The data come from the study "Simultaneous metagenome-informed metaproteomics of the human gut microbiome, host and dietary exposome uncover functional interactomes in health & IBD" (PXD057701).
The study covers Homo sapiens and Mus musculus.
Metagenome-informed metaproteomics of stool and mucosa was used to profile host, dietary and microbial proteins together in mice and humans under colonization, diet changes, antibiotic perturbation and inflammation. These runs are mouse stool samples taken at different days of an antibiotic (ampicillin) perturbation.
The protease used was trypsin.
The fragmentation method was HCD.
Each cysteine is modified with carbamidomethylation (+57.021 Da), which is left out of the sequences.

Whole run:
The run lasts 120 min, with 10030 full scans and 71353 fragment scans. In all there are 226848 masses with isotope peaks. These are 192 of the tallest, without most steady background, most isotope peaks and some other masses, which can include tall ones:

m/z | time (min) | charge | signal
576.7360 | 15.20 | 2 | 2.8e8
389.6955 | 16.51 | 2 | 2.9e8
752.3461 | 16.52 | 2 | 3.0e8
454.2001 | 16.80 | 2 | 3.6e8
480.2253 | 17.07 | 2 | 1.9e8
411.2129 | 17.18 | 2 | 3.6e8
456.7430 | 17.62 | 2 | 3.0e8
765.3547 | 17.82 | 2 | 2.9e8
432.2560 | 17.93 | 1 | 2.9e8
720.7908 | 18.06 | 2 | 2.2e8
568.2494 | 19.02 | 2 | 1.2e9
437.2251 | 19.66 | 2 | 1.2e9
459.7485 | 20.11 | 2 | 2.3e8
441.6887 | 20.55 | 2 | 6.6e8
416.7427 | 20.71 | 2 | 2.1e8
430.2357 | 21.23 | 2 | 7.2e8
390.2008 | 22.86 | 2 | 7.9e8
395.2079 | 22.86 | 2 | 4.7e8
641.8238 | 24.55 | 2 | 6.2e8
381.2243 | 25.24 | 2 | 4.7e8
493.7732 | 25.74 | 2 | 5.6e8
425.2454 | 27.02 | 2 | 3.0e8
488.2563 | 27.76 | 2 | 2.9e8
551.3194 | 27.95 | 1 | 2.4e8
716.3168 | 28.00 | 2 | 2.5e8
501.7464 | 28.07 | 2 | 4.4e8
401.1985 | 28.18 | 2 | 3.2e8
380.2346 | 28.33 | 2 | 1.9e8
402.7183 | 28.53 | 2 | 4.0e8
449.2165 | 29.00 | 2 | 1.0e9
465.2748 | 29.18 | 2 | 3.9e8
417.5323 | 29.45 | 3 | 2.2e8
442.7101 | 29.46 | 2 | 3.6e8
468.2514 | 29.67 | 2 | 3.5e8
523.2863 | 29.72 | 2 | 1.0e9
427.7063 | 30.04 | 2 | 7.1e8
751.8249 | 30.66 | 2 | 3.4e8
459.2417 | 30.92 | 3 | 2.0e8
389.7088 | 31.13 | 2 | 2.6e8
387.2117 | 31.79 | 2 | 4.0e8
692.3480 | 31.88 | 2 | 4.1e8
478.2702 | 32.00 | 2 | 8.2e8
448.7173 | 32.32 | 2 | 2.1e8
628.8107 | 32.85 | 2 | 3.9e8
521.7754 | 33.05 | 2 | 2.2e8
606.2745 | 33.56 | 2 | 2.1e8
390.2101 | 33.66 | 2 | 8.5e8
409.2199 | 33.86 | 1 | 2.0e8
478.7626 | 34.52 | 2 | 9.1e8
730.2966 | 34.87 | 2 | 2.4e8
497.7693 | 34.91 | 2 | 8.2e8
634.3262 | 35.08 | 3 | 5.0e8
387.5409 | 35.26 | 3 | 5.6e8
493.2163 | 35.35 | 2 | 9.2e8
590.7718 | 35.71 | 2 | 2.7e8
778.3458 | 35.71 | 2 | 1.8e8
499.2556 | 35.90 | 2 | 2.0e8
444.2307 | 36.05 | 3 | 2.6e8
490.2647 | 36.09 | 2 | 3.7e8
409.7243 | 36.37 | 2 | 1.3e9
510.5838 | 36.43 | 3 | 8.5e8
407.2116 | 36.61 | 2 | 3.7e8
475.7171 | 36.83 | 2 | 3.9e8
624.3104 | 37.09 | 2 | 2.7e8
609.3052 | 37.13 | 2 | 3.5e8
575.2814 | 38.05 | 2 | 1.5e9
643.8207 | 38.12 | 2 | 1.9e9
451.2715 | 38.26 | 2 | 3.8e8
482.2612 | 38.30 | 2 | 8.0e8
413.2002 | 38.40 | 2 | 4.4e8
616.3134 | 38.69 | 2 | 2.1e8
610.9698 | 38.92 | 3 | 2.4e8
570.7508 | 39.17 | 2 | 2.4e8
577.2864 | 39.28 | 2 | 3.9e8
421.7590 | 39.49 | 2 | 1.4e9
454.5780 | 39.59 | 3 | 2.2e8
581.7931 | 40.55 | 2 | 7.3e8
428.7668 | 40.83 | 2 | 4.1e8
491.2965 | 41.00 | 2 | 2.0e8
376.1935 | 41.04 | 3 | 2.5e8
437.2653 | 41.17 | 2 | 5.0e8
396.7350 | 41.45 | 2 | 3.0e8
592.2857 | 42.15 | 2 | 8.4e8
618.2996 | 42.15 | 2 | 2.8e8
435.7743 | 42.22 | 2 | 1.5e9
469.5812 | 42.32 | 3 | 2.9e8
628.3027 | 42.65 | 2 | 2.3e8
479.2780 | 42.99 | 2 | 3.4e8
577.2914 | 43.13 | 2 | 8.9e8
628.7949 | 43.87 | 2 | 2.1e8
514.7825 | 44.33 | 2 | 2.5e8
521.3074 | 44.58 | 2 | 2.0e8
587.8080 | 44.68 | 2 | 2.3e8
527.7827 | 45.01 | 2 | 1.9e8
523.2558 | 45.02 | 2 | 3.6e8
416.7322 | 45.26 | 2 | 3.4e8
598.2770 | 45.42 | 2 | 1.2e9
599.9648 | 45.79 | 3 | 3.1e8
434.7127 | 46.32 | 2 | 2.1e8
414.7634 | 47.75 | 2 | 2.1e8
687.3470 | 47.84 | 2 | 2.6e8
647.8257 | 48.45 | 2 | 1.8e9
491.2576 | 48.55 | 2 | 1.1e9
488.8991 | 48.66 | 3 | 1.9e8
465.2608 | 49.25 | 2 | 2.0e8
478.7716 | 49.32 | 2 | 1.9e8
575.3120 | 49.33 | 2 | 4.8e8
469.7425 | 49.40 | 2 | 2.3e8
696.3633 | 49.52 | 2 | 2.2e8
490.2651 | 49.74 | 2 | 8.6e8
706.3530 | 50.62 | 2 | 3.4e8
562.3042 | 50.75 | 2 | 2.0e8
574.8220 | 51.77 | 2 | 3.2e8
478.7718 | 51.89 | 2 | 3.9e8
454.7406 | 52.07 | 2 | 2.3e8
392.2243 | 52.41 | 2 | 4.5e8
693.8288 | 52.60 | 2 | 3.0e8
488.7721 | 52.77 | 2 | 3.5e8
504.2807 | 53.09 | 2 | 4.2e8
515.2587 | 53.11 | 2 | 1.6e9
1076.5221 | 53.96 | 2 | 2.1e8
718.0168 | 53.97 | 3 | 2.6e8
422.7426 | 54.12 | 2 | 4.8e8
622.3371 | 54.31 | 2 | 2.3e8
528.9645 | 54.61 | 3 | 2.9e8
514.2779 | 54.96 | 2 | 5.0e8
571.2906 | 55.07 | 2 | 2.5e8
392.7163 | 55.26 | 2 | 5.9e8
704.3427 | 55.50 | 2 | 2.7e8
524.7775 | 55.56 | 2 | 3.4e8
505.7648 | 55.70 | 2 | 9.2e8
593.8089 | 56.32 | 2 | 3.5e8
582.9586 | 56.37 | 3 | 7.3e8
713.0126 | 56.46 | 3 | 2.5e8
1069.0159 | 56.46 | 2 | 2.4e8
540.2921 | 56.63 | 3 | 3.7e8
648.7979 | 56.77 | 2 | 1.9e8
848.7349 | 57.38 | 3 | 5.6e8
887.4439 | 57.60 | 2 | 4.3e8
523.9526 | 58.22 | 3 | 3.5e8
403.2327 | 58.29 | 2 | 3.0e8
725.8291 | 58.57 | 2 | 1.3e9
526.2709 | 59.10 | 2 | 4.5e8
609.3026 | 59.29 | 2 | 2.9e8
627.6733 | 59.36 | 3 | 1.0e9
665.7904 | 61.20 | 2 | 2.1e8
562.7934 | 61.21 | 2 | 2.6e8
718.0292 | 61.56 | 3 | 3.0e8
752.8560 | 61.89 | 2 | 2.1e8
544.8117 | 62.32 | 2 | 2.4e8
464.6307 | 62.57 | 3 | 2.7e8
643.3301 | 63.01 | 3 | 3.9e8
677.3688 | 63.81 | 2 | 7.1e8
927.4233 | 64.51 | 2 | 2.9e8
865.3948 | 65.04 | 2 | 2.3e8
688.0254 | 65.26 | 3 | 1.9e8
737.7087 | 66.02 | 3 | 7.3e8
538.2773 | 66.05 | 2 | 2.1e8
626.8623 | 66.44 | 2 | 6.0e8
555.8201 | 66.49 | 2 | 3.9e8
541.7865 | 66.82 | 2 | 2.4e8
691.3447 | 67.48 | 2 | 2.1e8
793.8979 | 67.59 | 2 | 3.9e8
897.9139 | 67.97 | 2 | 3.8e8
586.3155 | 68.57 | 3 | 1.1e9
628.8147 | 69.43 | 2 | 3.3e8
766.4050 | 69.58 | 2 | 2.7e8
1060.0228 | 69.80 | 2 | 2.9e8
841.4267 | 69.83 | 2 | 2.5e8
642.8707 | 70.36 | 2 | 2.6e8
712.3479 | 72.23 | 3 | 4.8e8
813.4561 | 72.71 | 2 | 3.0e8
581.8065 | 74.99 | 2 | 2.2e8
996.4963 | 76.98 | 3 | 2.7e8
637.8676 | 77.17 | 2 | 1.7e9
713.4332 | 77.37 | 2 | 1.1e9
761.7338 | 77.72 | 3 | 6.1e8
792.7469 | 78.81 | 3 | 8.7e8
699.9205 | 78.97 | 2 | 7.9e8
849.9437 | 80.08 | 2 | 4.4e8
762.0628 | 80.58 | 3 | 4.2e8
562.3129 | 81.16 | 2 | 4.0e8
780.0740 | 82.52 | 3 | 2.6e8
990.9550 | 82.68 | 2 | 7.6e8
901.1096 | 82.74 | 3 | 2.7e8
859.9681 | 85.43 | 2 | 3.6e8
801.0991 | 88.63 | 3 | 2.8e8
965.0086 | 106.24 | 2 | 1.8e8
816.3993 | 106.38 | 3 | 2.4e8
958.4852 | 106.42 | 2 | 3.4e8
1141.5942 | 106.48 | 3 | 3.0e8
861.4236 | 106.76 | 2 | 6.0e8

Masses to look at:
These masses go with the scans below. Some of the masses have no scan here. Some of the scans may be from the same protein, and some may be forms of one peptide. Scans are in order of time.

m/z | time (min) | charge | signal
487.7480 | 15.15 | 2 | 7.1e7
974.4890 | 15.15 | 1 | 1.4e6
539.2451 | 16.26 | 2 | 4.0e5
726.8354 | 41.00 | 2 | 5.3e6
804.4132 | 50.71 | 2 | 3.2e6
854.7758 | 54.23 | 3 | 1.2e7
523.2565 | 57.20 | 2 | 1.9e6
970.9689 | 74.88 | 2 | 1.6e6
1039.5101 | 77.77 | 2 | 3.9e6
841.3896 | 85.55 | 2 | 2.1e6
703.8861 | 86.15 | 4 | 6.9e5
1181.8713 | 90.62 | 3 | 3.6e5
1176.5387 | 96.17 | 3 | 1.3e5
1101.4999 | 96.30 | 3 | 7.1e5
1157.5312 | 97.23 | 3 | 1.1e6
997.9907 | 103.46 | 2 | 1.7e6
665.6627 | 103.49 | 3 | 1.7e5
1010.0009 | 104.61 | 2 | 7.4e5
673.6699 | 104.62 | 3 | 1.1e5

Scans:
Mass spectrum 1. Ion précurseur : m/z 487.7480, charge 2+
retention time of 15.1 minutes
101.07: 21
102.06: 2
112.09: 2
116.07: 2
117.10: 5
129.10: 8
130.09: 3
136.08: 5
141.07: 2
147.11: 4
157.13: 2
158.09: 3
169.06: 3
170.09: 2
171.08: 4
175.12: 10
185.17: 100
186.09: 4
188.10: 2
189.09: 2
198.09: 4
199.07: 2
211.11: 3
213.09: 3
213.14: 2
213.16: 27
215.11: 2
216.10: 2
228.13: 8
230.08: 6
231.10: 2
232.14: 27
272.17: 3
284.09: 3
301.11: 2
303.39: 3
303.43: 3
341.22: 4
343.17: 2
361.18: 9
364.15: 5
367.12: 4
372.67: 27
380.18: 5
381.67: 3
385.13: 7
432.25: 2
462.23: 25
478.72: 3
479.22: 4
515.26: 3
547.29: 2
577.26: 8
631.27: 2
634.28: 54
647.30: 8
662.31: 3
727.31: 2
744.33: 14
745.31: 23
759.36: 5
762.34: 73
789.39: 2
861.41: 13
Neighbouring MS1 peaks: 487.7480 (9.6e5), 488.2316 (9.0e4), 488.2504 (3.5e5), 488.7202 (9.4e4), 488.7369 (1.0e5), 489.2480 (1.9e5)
Fragment matches:
mz,ion
185.17,a2+
762.34,y7+
634.28,y6+
232.14,y2+
213.16,b2+
372.67,y7-H2O++
462.23,y4+
745.31,y7-NH3+
101.07,immonium Q
744.33,y7-H2O+
861.41,y8+
175.12,y1+
361.18,y3+
228.13,VQ internal
577.26,y5+
186.09,QG internal
341.22,b3+
381.67,y7++
158.09,y1-NH3+
213.09,TE-H2O internal
301.11,QGD internal
112.09,immonium R-NH3
215.11,y2-NH3+
231.10,TE internal
343.17,y3-H2O+
102.06,immonium E
Ranking: {"IVQGDTEGR": 0.99}
Source protein: Cadherin-17 (Cdh17, Q9R100, Mus musculus)

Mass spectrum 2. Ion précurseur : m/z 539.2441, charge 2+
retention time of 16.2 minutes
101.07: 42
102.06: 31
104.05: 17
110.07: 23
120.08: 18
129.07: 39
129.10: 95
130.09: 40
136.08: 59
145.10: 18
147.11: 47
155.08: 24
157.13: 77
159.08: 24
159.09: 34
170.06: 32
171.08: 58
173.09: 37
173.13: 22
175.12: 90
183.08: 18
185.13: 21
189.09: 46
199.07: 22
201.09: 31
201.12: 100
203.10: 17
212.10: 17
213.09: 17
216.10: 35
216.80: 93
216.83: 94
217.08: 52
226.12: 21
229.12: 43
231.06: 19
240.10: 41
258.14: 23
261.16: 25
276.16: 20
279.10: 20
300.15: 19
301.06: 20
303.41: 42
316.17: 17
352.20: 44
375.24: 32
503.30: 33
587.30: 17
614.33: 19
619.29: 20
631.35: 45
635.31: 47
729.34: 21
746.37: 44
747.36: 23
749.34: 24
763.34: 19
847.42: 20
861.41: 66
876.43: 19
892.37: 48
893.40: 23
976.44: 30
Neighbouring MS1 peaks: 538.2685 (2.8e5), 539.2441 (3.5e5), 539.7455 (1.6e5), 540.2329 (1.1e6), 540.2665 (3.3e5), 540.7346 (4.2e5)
Fragment matches:
mz,ion
175.12,y1+
861.41,y7+
217.08,b2+
189.09,a2+
631.35,y5+
101.07,immonium Q
503.30,y4+
375.24,y3+
976.44,y8+
199.07,b2-H2O+
729.34,y6-NH3+
614.33,y5-NH3+
Ranking: {"TDDDQQSLR": 0.99}
Source protein: Cadherin-17 (Cdh17, Q9R100, Mus musculus)

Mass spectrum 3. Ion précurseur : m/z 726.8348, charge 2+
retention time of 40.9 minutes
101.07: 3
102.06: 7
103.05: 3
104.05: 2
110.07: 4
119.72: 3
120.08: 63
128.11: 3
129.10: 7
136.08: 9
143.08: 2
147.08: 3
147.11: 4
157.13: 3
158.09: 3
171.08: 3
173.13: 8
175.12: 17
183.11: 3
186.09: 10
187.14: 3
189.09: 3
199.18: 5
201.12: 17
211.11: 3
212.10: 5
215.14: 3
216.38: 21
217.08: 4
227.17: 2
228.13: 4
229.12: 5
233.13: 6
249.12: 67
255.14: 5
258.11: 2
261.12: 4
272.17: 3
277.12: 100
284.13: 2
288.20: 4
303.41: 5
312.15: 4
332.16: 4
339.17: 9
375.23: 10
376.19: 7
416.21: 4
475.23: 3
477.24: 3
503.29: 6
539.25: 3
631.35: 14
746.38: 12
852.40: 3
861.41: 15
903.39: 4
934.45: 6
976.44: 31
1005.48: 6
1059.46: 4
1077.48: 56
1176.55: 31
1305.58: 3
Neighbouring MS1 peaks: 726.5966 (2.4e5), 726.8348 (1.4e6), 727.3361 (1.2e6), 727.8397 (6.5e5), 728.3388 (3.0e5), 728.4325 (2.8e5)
Relative to scan 2, this peptide measures about 375.18 Da heavier. The peaks in common include scan 2's y1+, y3+, y4+, y5+, y7+ and y8+.
Fragment matches:
mz,ion
277.12,b2+
249.12,a2+
120.08,immonium F
1077.48,y9+
976.44,y8+
1176.55,y10+
201.12,VT internal
175.12,y1+
861.41,y7+
631.35,y5+
746.38,y6+
375.23,y3+
173.13,VT-CO internal
376.19,b3+
102.06,immonium E
503.29,y4+
229.12,EV internal
217.08,TD internal
288.20,y2+
1059.46,y9-H2O+
101.07,immonium Q
158.09,y1-NH3+
477.24,b4+
189.09,TD-CO internal
183.11,VT-H2O internal
1305.58,y11+
211.11,EV-H2O internal
539.25,y9++
Ranking: {"FEVTDDDQQSLR": 0.99}
Source protein: Cadherin-17 (Cdh17, Q9R100, Mus musculus)

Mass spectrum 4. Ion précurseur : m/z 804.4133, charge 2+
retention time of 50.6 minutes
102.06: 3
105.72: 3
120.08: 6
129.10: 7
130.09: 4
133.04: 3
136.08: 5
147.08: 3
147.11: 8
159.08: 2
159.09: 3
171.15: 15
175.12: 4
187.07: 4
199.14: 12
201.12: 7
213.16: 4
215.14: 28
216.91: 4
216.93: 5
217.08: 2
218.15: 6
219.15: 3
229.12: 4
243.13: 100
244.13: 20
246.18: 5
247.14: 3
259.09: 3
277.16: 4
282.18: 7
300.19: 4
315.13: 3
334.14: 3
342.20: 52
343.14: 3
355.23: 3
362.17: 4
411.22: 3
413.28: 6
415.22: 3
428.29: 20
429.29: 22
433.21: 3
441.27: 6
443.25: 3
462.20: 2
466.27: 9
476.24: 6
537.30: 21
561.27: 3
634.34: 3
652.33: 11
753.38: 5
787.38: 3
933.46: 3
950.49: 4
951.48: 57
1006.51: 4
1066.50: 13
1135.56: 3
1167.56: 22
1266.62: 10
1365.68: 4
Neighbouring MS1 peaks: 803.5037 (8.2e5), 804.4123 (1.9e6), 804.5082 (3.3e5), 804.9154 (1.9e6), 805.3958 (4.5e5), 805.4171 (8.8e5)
Fragment matches:
mz,ion
243.13,b2+
951.48,y9+
342.20,b3+
215.14,a2+
1167.56,y11+
537.30,y5+
171.15,VV-CO internal
1066.50,y10+
199.14,VV internal
652.33,y6+
1266.62,y12+
466.27,y4+
147.11,y1+
201.12,VT internal
282.18,VVT-H2O internal
129.10,y1-H2O+
413.28,a4+
476.24,y9++
441.27,b4+
753.38,y7+
136.08,immonium Y
246.18,y2+
300.19,VVT internal
187.07,N[Deamidated]A internal
229.12,EV internal
130.09,y1-NH3+
1365.68,y13+
933.46,y9-H2O+
102.06,immonium E
415.22,VVTD internal
159.08,N[Deamidated]A-CO internal
217.08,TD internal
Ranking: {"LEVVTDPTTN[Deamidated]AGYVK": 0.99}
Source protein: Cadherin-17 (Cdh17, Q9R100, Mus musculus)

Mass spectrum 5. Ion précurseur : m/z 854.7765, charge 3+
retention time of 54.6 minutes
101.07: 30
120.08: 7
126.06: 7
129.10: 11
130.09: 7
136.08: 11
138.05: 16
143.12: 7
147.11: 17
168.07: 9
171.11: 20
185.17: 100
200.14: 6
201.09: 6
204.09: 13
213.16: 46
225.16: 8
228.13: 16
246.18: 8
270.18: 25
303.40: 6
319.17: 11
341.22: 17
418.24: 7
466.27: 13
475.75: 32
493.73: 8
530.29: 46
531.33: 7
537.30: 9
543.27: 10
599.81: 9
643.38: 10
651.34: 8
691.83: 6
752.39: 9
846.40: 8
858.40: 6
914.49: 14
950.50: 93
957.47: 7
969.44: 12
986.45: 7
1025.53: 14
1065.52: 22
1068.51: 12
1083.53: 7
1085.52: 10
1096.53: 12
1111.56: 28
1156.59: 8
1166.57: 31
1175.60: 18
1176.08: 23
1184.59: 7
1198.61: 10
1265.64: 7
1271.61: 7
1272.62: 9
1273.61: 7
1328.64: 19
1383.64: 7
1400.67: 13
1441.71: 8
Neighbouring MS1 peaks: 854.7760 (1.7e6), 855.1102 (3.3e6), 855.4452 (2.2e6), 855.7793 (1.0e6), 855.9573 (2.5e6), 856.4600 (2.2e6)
Against scan 4, this peptide measures about 954.50 Da heavier. Recurring here: scan 4's y1+, y2+, y4+ and y5+.
Fragment matches:
mz,ion
185.17,a2+
950.50,y9+
213.16,b2+
475.75,y9++
1166.57,y11+
101.07,immonium Q
1111.56,y21++
1065.52,y10+
341.22,b3+
147.11,y1+
228.13,VQ internal
1025.53,y19++
466.27,y4+
136.08,immonium Y
129.10,y1-H2O+
1198.61,b11+
537.30,y5+
599.81,b11++
752.39,y7+
246.18,y2+
651.34,y6+
1265.64,y12+
130.09,y1-NH3+
200.14,VQ-CO internal
Ranking: {"IVQGDTEGRLEVVTDPTTNAGYVK": 0.98}
Source protein: Cadherin-17 (Cdh17, Q9R100, Mus musculus)

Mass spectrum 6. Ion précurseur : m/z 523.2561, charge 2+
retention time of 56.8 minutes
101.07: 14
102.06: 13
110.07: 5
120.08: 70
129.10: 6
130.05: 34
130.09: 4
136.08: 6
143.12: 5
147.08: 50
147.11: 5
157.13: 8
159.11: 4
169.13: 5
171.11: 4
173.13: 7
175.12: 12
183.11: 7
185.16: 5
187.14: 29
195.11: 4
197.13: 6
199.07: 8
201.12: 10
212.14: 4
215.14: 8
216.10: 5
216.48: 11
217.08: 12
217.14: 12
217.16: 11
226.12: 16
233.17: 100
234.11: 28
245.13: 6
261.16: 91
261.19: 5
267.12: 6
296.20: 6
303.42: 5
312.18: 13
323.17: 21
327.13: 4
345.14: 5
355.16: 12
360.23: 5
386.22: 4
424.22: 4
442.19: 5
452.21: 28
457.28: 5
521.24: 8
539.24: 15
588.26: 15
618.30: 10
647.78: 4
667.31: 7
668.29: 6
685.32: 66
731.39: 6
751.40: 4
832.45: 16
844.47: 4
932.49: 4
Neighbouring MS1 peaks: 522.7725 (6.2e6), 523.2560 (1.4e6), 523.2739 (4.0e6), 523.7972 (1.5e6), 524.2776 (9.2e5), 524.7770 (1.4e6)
Fragment matches: none
Ranking: not identified

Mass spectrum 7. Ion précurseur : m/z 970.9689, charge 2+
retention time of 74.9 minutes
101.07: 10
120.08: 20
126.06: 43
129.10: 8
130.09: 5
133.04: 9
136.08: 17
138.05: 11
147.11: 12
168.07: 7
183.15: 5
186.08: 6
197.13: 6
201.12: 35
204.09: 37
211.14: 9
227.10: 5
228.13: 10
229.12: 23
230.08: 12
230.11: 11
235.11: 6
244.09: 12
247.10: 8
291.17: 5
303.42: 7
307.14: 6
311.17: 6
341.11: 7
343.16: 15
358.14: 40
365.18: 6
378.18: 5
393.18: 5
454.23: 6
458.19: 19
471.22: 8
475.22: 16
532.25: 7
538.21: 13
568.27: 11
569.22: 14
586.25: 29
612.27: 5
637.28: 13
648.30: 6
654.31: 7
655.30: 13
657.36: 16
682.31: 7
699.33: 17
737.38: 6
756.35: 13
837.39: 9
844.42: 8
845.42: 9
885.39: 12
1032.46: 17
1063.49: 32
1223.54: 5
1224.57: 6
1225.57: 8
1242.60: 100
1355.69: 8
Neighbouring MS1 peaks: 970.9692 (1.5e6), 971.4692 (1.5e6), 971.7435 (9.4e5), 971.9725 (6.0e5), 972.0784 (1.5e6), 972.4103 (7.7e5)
Fragment matches:
mz,ion
1242.60,y11+
358.14,NDQ internal
201.12,a2+
586.25,b5+
229.12,b2+
120.08,immonium F
458.19,b4+
1032.46,y9+
699.33,b6+
136.08,immonium Y
343.16,b3+
569.22,b5-NH3+
756.35,y7+
655.30,y6+
244.09,DQ internal
885.39,y8+
147.11,y1+
230.08,ND internal
568.27,y5+
228.13,IN internal
101.07,immonium Q
211.14,IP internal
1225.57,y11-NH3+
1355.69,y12+
129.10,y1-H2O+
471.22,INDQ internal
454.23,y4+
130.09,y1-NH3+
291.17,y3+
183.15,IP-CO internal
Ranking: {"DINDQIPIFETSNYGSK": 0.99}
Source protein: Cadherin-17 (Cdh17, Q9R100, Mus musculus)

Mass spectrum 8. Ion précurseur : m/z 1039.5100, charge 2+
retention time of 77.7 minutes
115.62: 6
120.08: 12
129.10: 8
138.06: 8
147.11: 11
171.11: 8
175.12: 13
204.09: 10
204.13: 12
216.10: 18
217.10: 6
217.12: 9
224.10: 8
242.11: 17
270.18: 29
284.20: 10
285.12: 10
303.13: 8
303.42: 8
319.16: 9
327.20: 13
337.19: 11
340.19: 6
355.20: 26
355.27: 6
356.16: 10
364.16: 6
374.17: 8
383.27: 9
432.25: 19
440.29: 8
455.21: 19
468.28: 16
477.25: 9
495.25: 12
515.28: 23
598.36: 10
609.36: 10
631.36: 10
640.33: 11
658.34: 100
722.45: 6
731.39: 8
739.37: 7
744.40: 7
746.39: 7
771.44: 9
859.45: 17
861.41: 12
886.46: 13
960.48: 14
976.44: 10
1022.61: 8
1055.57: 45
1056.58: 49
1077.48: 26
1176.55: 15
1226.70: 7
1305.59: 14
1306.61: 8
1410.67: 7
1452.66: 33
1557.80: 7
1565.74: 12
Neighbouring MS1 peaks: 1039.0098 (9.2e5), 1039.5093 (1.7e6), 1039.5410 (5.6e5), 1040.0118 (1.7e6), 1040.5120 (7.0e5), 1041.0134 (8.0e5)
Against scan 3, this peptide measures about 625.35 Da heavier. The peaks in common include scan 3's y1+, y5+, y6+, y7+, y8+, y9+, y10+ and y11+.
Fragment matches:
mz,ion
1452.66,y12+
355.20,PGSL internal
1077.48,y9+
242.11,PGS internal
468.28,PGSLI internal
1176.55,y10+
1305.59,y11+
960.48,y17++
175.12,y1+
1565.74,y13+
495.25,b6-H2O+
120.08,immonium F
861.41,y7+
976.44,y8+
631.36,y5+
224.10,PGS-H2O internal
746.39,y6+
Ranking: {"SAPGSLIFEVTDDDQQSLR": 0.99}
Source protein: Cadherin-17 (Cdh17, Q9R100, Mus musculus)

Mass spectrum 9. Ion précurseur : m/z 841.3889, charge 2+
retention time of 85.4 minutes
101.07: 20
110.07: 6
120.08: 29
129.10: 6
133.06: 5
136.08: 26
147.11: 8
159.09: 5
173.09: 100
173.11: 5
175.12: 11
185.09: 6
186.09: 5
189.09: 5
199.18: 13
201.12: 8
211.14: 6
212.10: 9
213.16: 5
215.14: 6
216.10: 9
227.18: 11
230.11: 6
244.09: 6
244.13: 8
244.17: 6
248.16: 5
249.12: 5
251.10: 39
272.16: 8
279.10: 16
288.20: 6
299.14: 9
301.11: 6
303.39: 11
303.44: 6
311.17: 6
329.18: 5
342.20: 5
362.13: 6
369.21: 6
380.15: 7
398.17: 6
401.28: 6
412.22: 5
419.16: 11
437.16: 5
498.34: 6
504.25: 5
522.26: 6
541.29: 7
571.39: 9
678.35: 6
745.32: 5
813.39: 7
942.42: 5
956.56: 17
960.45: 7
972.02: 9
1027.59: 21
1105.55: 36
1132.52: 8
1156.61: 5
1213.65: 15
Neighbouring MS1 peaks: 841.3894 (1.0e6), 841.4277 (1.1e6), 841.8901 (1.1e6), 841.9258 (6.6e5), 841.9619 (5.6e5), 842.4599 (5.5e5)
Fragment matches:
mz,ion
173.09,y2+
251.10,a2+
120.08,immonium F
136.08,immonium Y
279.10,b2+
419.16,b4-H2O+
1132.52,y10+
272.16,TGL internal
244.13,y3+
380.15,b3+
541.29,y6+
110.07,immonium H
362.13,b3-H2O+
678.35,y7+
369.21,PLSA internal
437.16,b4+
Ranking: {"DYTGLFFCHPLSAPG": 0.99}
Source protein: Cadherin-17 (Cdh17, Q9R100, Mus musculus)

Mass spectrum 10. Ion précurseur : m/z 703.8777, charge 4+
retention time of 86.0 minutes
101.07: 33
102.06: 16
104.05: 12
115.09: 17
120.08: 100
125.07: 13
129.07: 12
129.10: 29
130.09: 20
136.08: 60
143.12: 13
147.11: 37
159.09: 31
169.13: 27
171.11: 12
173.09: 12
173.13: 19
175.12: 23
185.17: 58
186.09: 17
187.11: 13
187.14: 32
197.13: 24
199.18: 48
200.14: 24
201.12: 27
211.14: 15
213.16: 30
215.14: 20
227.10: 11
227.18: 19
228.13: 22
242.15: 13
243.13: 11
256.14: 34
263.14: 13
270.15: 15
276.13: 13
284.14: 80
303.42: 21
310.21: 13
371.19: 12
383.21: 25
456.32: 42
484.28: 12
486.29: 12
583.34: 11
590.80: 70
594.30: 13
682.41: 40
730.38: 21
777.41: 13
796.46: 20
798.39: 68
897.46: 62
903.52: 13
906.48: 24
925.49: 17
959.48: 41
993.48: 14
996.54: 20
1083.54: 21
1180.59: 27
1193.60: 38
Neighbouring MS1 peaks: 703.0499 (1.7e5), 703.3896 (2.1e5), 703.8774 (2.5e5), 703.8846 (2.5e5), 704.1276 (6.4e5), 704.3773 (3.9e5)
Fragment matches:
mz,ion
120.08,immonium F
456.32,y4+
959.48,b8+
682.41,y6+
147.11,y1+
101.07,immonium Q
129.10,y1-H2O+
730.38,b6+
996.54,y9+
130.09,y1-NH3+
796.46,y7+
925.49,y8+
102.06,immonium E
310.21,PLV internal
777.41,y14-NH3++
484.28,PVSSI internal
371.19,PVSS internal
Ranking: {"KPLDFETQPVSSIVFQAENPEPLVK": 0.90}
Source protein: Cadherin-17 (Cdh17, Q9R100, Mus musculus)

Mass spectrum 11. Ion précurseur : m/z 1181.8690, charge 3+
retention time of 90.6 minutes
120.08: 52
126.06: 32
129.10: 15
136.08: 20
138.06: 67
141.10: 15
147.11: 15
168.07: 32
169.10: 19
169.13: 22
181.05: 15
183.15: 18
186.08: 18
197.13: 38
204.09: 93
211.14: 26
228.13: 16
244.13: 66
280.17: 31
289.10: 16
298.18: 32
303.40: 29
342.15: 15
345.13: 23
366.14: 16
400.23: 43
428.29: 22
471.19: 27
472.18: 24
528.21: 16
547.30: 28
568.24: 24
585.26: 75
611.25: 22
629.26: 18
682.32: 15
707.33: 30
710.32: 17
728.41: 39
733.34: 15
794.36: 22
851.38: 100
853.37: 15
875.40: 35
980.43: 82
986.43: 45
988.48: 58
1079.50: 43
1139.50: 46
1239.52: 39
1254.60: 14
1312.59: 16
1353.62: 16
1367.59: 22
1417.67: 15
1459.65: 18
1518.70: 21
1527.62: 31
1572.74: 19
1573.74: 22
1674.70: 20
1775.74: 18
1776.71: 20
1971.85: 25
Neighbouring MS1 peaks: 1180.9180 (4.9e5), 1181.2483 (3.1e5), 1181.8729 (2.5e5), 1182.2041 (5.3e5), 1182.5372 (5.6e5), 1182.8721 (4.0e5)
Fragment matches:
mz,ion
851.38,y8+
980.43,y9+
585.26,b6+
244.13,y3+
120.08,immonium F
986.43,y17++
400.23,y4+
1079.50,y10+
1239.52,y11+
197.13,PV internal
298.18,PVT internal
280.17,PVT-H2O internal
1527.62,y13+
707.33,y6+
547.30,y5+
471.19,PPM[Oxidation]E internal
211.14,LP internal
1971.85,y17+
568.24,b6-NH3+
1367.59,y12+
611.25,y11-H2O++
1573.74,b15+ isotope
794.36,y7+
169.13,PV-CO internal
1674.70,y14+
1572.74,b15+
169.10,PA internal
183.15,LP-CO internal
1775.74,y15+
1459.65,b14+
629.26,PPM[Oxidation]EGT internal
528.21,PPM[Oxidation]EG internal
228.13,b2+
1312.59,b13+
289.10,CQ internal
733.34,PVTFCQ internal
141.10,PA-CO internal
342.15,PPM[Oxidation] internal
682.32,b7+
Ranking: {"INDGGQPPM[Oxidation]EGTVFLPVTFCQCVEGSCFRPAG": 0.90, "INDGGQPP[Oxidation]MEGTVFLPVTFCQCVEGSCFRPAG": 0.05}
These differ only in where the modification sits.
Source protein: Cadherin-17 (Cdh17, Q9R100, Mus musculus)

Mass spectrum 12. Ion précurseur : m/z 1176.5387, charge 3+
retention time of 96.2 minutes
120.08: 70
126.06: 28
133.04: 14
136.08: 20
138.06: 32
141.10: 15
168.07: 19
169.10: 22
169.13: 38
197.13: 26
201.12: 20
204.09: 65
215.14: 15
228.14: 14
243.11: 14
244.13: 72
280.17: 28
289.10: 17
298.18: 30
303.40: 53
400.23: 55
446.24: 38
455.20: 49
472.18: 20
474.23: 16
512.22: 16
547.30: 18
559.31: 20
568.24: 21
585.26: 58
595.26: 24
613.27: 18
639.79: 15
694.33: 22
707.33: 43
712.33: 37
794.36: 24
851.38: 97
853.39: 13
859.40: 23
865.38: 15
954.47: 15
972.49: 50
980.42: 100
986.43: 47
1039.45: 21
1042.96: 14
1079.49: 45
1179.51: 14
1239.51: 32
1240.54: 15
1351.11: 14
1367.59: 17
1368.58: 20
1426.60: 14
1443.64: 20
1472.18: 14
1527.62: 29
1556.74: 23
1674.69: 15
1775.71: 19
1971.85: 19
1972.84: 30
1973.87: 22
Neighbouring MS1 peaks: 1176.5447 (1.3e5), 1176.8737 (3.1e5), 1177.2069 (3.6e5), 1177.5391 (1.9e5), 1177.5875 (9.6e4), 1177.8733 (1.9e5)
Relative to scan 11, this peptide measures about 15.99 Da lighter. The peaks in common include scan 11's y10+, y11+, y12+, y13+, y14+, y15+, y17+ and y17++. Shifted by that mass: that scan's b14+ to 1443.64, b15+ to 1556.74.
Fragment matches:
mz,ion
980.42,y9+
851.38,y8+
244.13,y3+
120.08,immonium F
585.26,b6+
400.23,y4+
986.43,y17++
1079.49,y10+
707.33,y6+
169.13,PV-CO internal
1239.51,y11+
1972.84,y17+ isotope
298.18,PVT internal
1527.62,y13+
280.17,PVT-H2O internal
197.13,PV internal
794.36,y7+
1556.74,b15+
169.10,PA internal
1039.45,b10+
568.24,b6-NH3+
1368.58,y12+ isotope
201.12,TV internal
1443.64,b14+
1775.71,y15+
1971.85,y17+
547.30,y5+
613.27,PPMEGT internal
289.10,CQ internal
1367.59,y12+
512.22,PPMEG internal
141.10,PA-CO internal
1674.69,y14+
243.11,GGQ internal
1042.96,y18++
1179.51,b12-H2O+
133.04,immonium C(cam)
1426.60,b14-NH3+
1472.18,y26++
228.14,b2+
Ranking: {"INDGGQPPMEGTVFLPVTFCQCVEGSCFRPAG": 0.99}
Source protein: Cadherin-17 (Cdh17, Q9R100, Mus musculus)

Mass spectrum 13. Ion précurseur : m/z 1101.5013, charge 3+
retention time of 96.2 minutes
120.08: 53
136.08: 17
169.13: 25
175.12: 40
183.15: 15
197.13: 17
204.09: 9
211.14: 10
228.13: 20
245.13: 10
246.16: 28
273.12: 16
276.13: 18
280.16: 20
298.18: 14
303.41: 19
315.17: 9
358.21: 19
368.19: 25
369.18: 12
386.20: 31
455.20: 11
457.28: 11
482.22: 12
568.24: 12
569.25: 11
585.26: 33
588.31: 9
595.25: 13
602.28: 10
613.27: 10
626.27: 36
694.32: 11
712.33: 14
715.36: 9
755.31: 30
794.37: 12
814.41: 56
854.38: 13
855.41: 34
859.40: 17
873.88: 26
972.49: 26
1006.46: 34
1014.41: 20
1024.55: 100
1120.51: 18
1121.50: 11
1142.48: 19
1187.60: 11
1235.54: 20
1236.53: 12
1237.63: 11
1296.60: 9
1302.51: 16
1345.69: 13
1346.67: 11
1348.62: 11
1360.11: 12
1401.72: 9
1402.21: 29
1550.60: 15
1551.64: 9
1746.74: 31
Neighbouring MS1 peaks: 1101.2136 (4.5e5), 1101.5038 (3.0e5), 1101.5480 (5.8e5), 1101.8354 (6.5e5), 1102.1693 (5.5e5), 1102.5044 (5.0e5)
Compared with scan 12, the neutral mass is about 225.11 Da lighter. Recurring here: scan 12's b2+ and b6+. Shifted by that mass: scan 12's y4+ to 175.12 (y1+ here), y6+ to 482.22 (y3+ here), y7+ to 569.25 (y4+ here), y8+ to 626.27 (y5+ here), y9+ to 755.31 (y6+ here).
Fragment matches:
mz,ion
120.08,immonium F
175.12,y1+
626.27,y5+
585.26,b6+
1746.74,y14+
755.31,y6+
873.88,y14++
228.13,b2+
1014.41,y8+
280.16,PVT-H2O internal
358.21,FLP internal
1142.48,y9+
1302.51,y10+
1550.60,y12+
298.18,PVT internal
854.38,y7+
482.22,y3+
568.24,b6-NH3+
569.25,y4+
457.28,VFLP internal
455.20,PPME internal
613.27,PPMEGT internal
1296.60,b13+
315.17,a3+
Ranking: {"INDGGQPPMEGTVFLPVTFCQCVEGSCFR": 0.99}
Source protein: Cadherin-17 (Cdh17, Q9R100, Mus musculus)

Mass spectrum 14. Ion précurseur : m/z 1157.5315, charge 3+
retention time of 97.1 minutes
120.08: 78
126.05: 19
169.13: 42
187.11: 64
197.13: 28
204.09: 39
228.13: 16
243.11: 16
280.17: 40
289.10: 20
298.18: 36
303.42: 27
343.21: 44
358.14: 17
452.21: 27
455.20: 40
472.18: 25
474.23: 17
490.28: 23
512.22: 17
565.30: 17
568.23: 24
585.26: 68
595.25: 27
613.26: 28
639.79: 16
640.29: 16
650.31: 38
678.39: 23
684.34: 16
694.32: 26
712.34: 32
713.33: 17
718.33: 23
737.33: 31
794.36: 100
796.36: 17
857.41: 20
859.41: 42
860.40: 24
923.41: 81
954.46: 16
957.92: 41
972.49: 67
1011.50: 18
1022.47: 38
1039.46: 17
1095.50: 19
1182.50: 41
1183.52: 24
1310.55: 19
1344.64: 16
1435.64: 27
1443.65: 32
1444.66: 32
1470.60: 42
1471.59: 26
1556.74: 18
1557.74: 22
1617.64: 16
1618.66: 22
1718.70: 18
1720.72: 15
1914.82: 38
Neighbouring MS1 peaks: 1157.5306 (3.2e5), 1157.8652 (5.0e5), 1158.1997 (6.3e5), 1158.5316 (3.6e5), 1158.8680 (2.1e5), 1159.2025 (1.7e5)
Against scan 12, the neutral mass is about 57.02 Da lighter. Shared peaks include scan 12's b2+, b6+, b10+, b14+ and b15+. Moved by the same mass: scan 12's y3+ to 187.11 (y2+ here), y4+ to 343.21 (y3+ here), y5+ to 490.28 (y4+ here), y6+ to 650.31 (y5+ here), y7+ to 737.33 (y6+ here).
Fragment matches:
mz,ion
794.36,y7+
923.41,y8+
120.08,immonium F
585.26,b6+
187.11,y2+
343.21,y3+
169.13,PV-CO internal
1470.60,y12+
957.92,y16++
1182.50,y10+
280.17,PVT-H2O internal
1022.47,y9+
650.31,y5+
1914.82,y16+
298.18,PVT internal
1444.66,b14+ isotope
1443.65,b14+
737.33,y6+
197.13,PV internal
613.26,PPMEGT internal
568.23,b6-NH3+
490.28,y4+
1557.74,b15+ isotope
289.10,CQ internal
1310.55,y11+
1556.74,b15+
1718.70,y14+
1039.46,b10+
512.22,PPMEG internal
358.14,DGGQ internal
243.11,GGQ internal
228.13,b2+
1617.64,y13+
Ranking: {"INDGGQPPMEGTVFLPVTFCQCVEGSCFRPA": 0.99}
Source protein: Cadherin-17 (Cdh17, Q9R100, Mus musculus)

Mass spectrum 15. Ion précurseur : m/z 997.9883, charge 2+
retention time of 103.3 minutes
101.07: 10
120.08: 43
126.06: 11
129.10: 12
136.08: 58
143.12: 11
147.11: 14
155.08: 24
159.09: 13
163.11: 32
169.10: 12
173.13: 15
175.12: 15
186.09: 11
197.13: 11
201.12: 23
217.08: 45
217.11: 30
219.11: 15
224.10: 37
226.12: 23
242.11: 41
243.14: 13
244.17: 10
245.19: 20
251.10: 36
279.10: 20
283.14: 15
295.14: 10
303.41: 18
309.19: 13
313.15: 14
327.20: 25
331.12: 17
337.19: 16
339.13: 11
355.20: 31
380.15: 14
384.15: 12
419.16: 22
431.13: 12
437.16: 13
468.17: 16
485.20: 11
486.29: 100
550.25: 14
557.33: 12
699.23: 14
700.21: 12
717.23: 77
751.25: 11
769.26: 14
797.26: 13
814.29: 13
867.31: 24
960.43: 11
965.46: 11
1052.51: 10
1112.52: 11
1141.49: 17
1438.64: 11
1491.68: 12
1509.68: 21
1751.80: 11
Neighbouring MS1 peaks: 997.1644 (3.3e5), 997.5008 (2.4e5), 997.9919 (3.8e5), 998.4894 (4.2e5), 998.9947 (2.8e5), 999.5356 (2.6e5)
Against scan 9, this peptide measures about 313.20 Da heavier. The peaks in common include that scan's b2+, b3+ and b4+. Shifted by that mass: scan 9's y2+ to 486.29 (y5+ here), y3+ to 557.33 (y6+ here).
Fragment matches:
mz,ion
486.29,y5+
136.08,immonium Y
120.08,immonium F
242.11,PGS internal
224.10,PGS-H2O internal
251.10,a2+
355.20,PGSL internal
226.12,APG internal
419.16,b4-H2O+
1509.68,b13+
245.19,y2+
279.10,b2+
1141.49,b9+
313.15,SAPG internal
380.15,b3+
550.25,b5+
437.16,b4+
1491.68,b13-H2O+
557.33,y6+
1438.64,b12+
Ranking: {"DYTGLFFCHPLSAPGSLI": 0.90}
Source protein: Cadherin-17 (Cdh17, Q9R100, Mus musculus)

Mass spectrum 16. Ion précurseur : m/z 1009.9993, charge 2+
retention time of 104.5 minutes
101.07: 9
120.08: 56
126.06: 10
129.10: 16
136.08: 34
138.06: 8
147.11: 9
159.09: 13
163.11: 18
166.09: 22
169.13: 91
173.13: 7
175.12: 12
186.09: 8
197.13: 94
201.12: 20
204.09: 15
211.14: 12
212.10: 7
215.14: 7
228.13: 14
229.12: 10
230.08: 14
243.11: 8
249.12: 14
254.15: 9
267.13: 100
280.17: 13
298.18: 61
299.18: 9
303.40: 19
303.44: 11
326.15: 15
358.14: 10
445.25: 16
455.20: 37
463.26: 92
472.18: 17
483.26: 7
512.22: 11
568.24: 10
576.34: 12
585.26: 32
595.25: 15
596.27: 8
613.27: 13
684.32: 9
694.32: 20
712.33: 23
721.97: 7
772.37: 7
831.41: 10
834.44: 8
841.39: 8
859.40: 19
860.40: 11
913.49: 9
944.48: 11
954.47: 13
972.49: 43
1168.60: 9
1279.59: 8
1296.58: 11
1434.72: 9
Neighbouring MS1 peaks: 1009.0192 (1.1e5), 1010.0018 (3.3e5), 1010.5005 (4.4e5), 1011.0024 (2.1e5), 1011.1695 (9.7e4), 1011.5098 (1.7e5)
Relative to scan 13, this peptide measures about 1283.50 Da lighter. Shared peaks include that scan's b2+, b6+ and b13+. Shifted by that mass: scan 13's y14+ to 463.26 (y4+ here).
Fragment matches:
mz,ion
267.13,y2+
463.26,y4+
298.18,PVT internal
120.08,immonium F
585.26,b6+
166.09,y1+
445.25,y4-H2O+
326.15,PPM internal
249.12,y2-H2O+
230.08,DGG internal
228.13,b2+
613.27,PPMEGT internal
280.17,PVT-H2O internal
576.34,y5+
1296.58,b13+
358.14,DGGQ internal
101.07,immonium Q
243.11,GGQ internal
Ranking: {"INDGGQPPMEGTVFLPVTF": 0.90}
Source protein: Cadherin-17 (Cdh17, Q9R100, Mus musculus)

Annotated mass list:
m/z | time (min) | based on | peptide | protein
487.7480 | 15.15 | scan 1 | IVQGDTEGR | Cdh17
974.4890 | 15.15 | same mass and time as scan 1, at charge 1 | IVQGDTEGR | Cdh17
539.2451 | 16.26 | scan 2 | TDDDQQSLR | Cdh17
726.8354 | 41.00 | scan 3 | FEVTDDDQQSLR | Cdh17
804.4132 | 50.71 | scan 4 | LEVVTDPTTN[Deamidated]AGYVK | Cdh17
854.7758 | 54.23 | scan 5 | IVQGDTEGRLEVVTDPTTNAGYVK | Cdh17
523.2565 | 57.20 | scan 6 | unknown | -
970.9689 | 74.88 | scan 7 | DINDQIPIFETSNYGSK | Cdh17
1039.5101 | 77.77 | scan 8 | SAPGSLIFEVTDDDQQSLR | Cdh17
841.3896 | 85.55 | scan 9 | DYTGLFFCHPLSAPG | Cdh17
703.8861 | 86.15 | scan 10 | KPLDFETQPVSSIVFQAENPEPLVK | Cdh17
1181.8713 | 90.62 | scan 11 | INDGGQPPM[Oxidation]EGTVFLPVTFCQCVEGSCFRPAG (site uncertain) | Cdh17
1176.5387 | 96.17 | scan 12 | INDGGQPPMEGTVFLPVTFCQCVEGSCFRPAG | Cdh17
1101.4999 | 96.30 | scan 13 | INDGGQPPMEGTVFLPVTFCQCVEGSCFR | Cdh17
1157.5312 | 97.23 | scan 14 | INDGGQPPMEGTVFLPVTFCQCVEGSCFRPA | Cdh17
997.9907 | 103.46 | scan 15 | DYTGLFFCHPLSAPGSLI | Cdh17
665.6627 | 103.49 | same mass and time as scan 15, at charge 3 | DYTGLFFCHPLSAPGSLI | Cdh17
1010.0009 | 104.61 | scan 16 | INDGGQPPMEGTVFLPVTF | Cdh17
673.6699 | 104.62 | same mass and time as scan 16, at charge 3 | INDGGQPPMEGTVFLPVTF | Cdh17

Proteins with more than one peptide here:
- Scans 1, 2, 3, 4, 5, 7, 8, 9, 10, 11, 12, 13, 14, 15 and 16: 14 peptides of Cadherin-17 (Cdh17, Q9R100, Mus musculus). These scans cover residues 440-456, 490-513, 516-540, 669-698 and 745-776 of its 827 residues.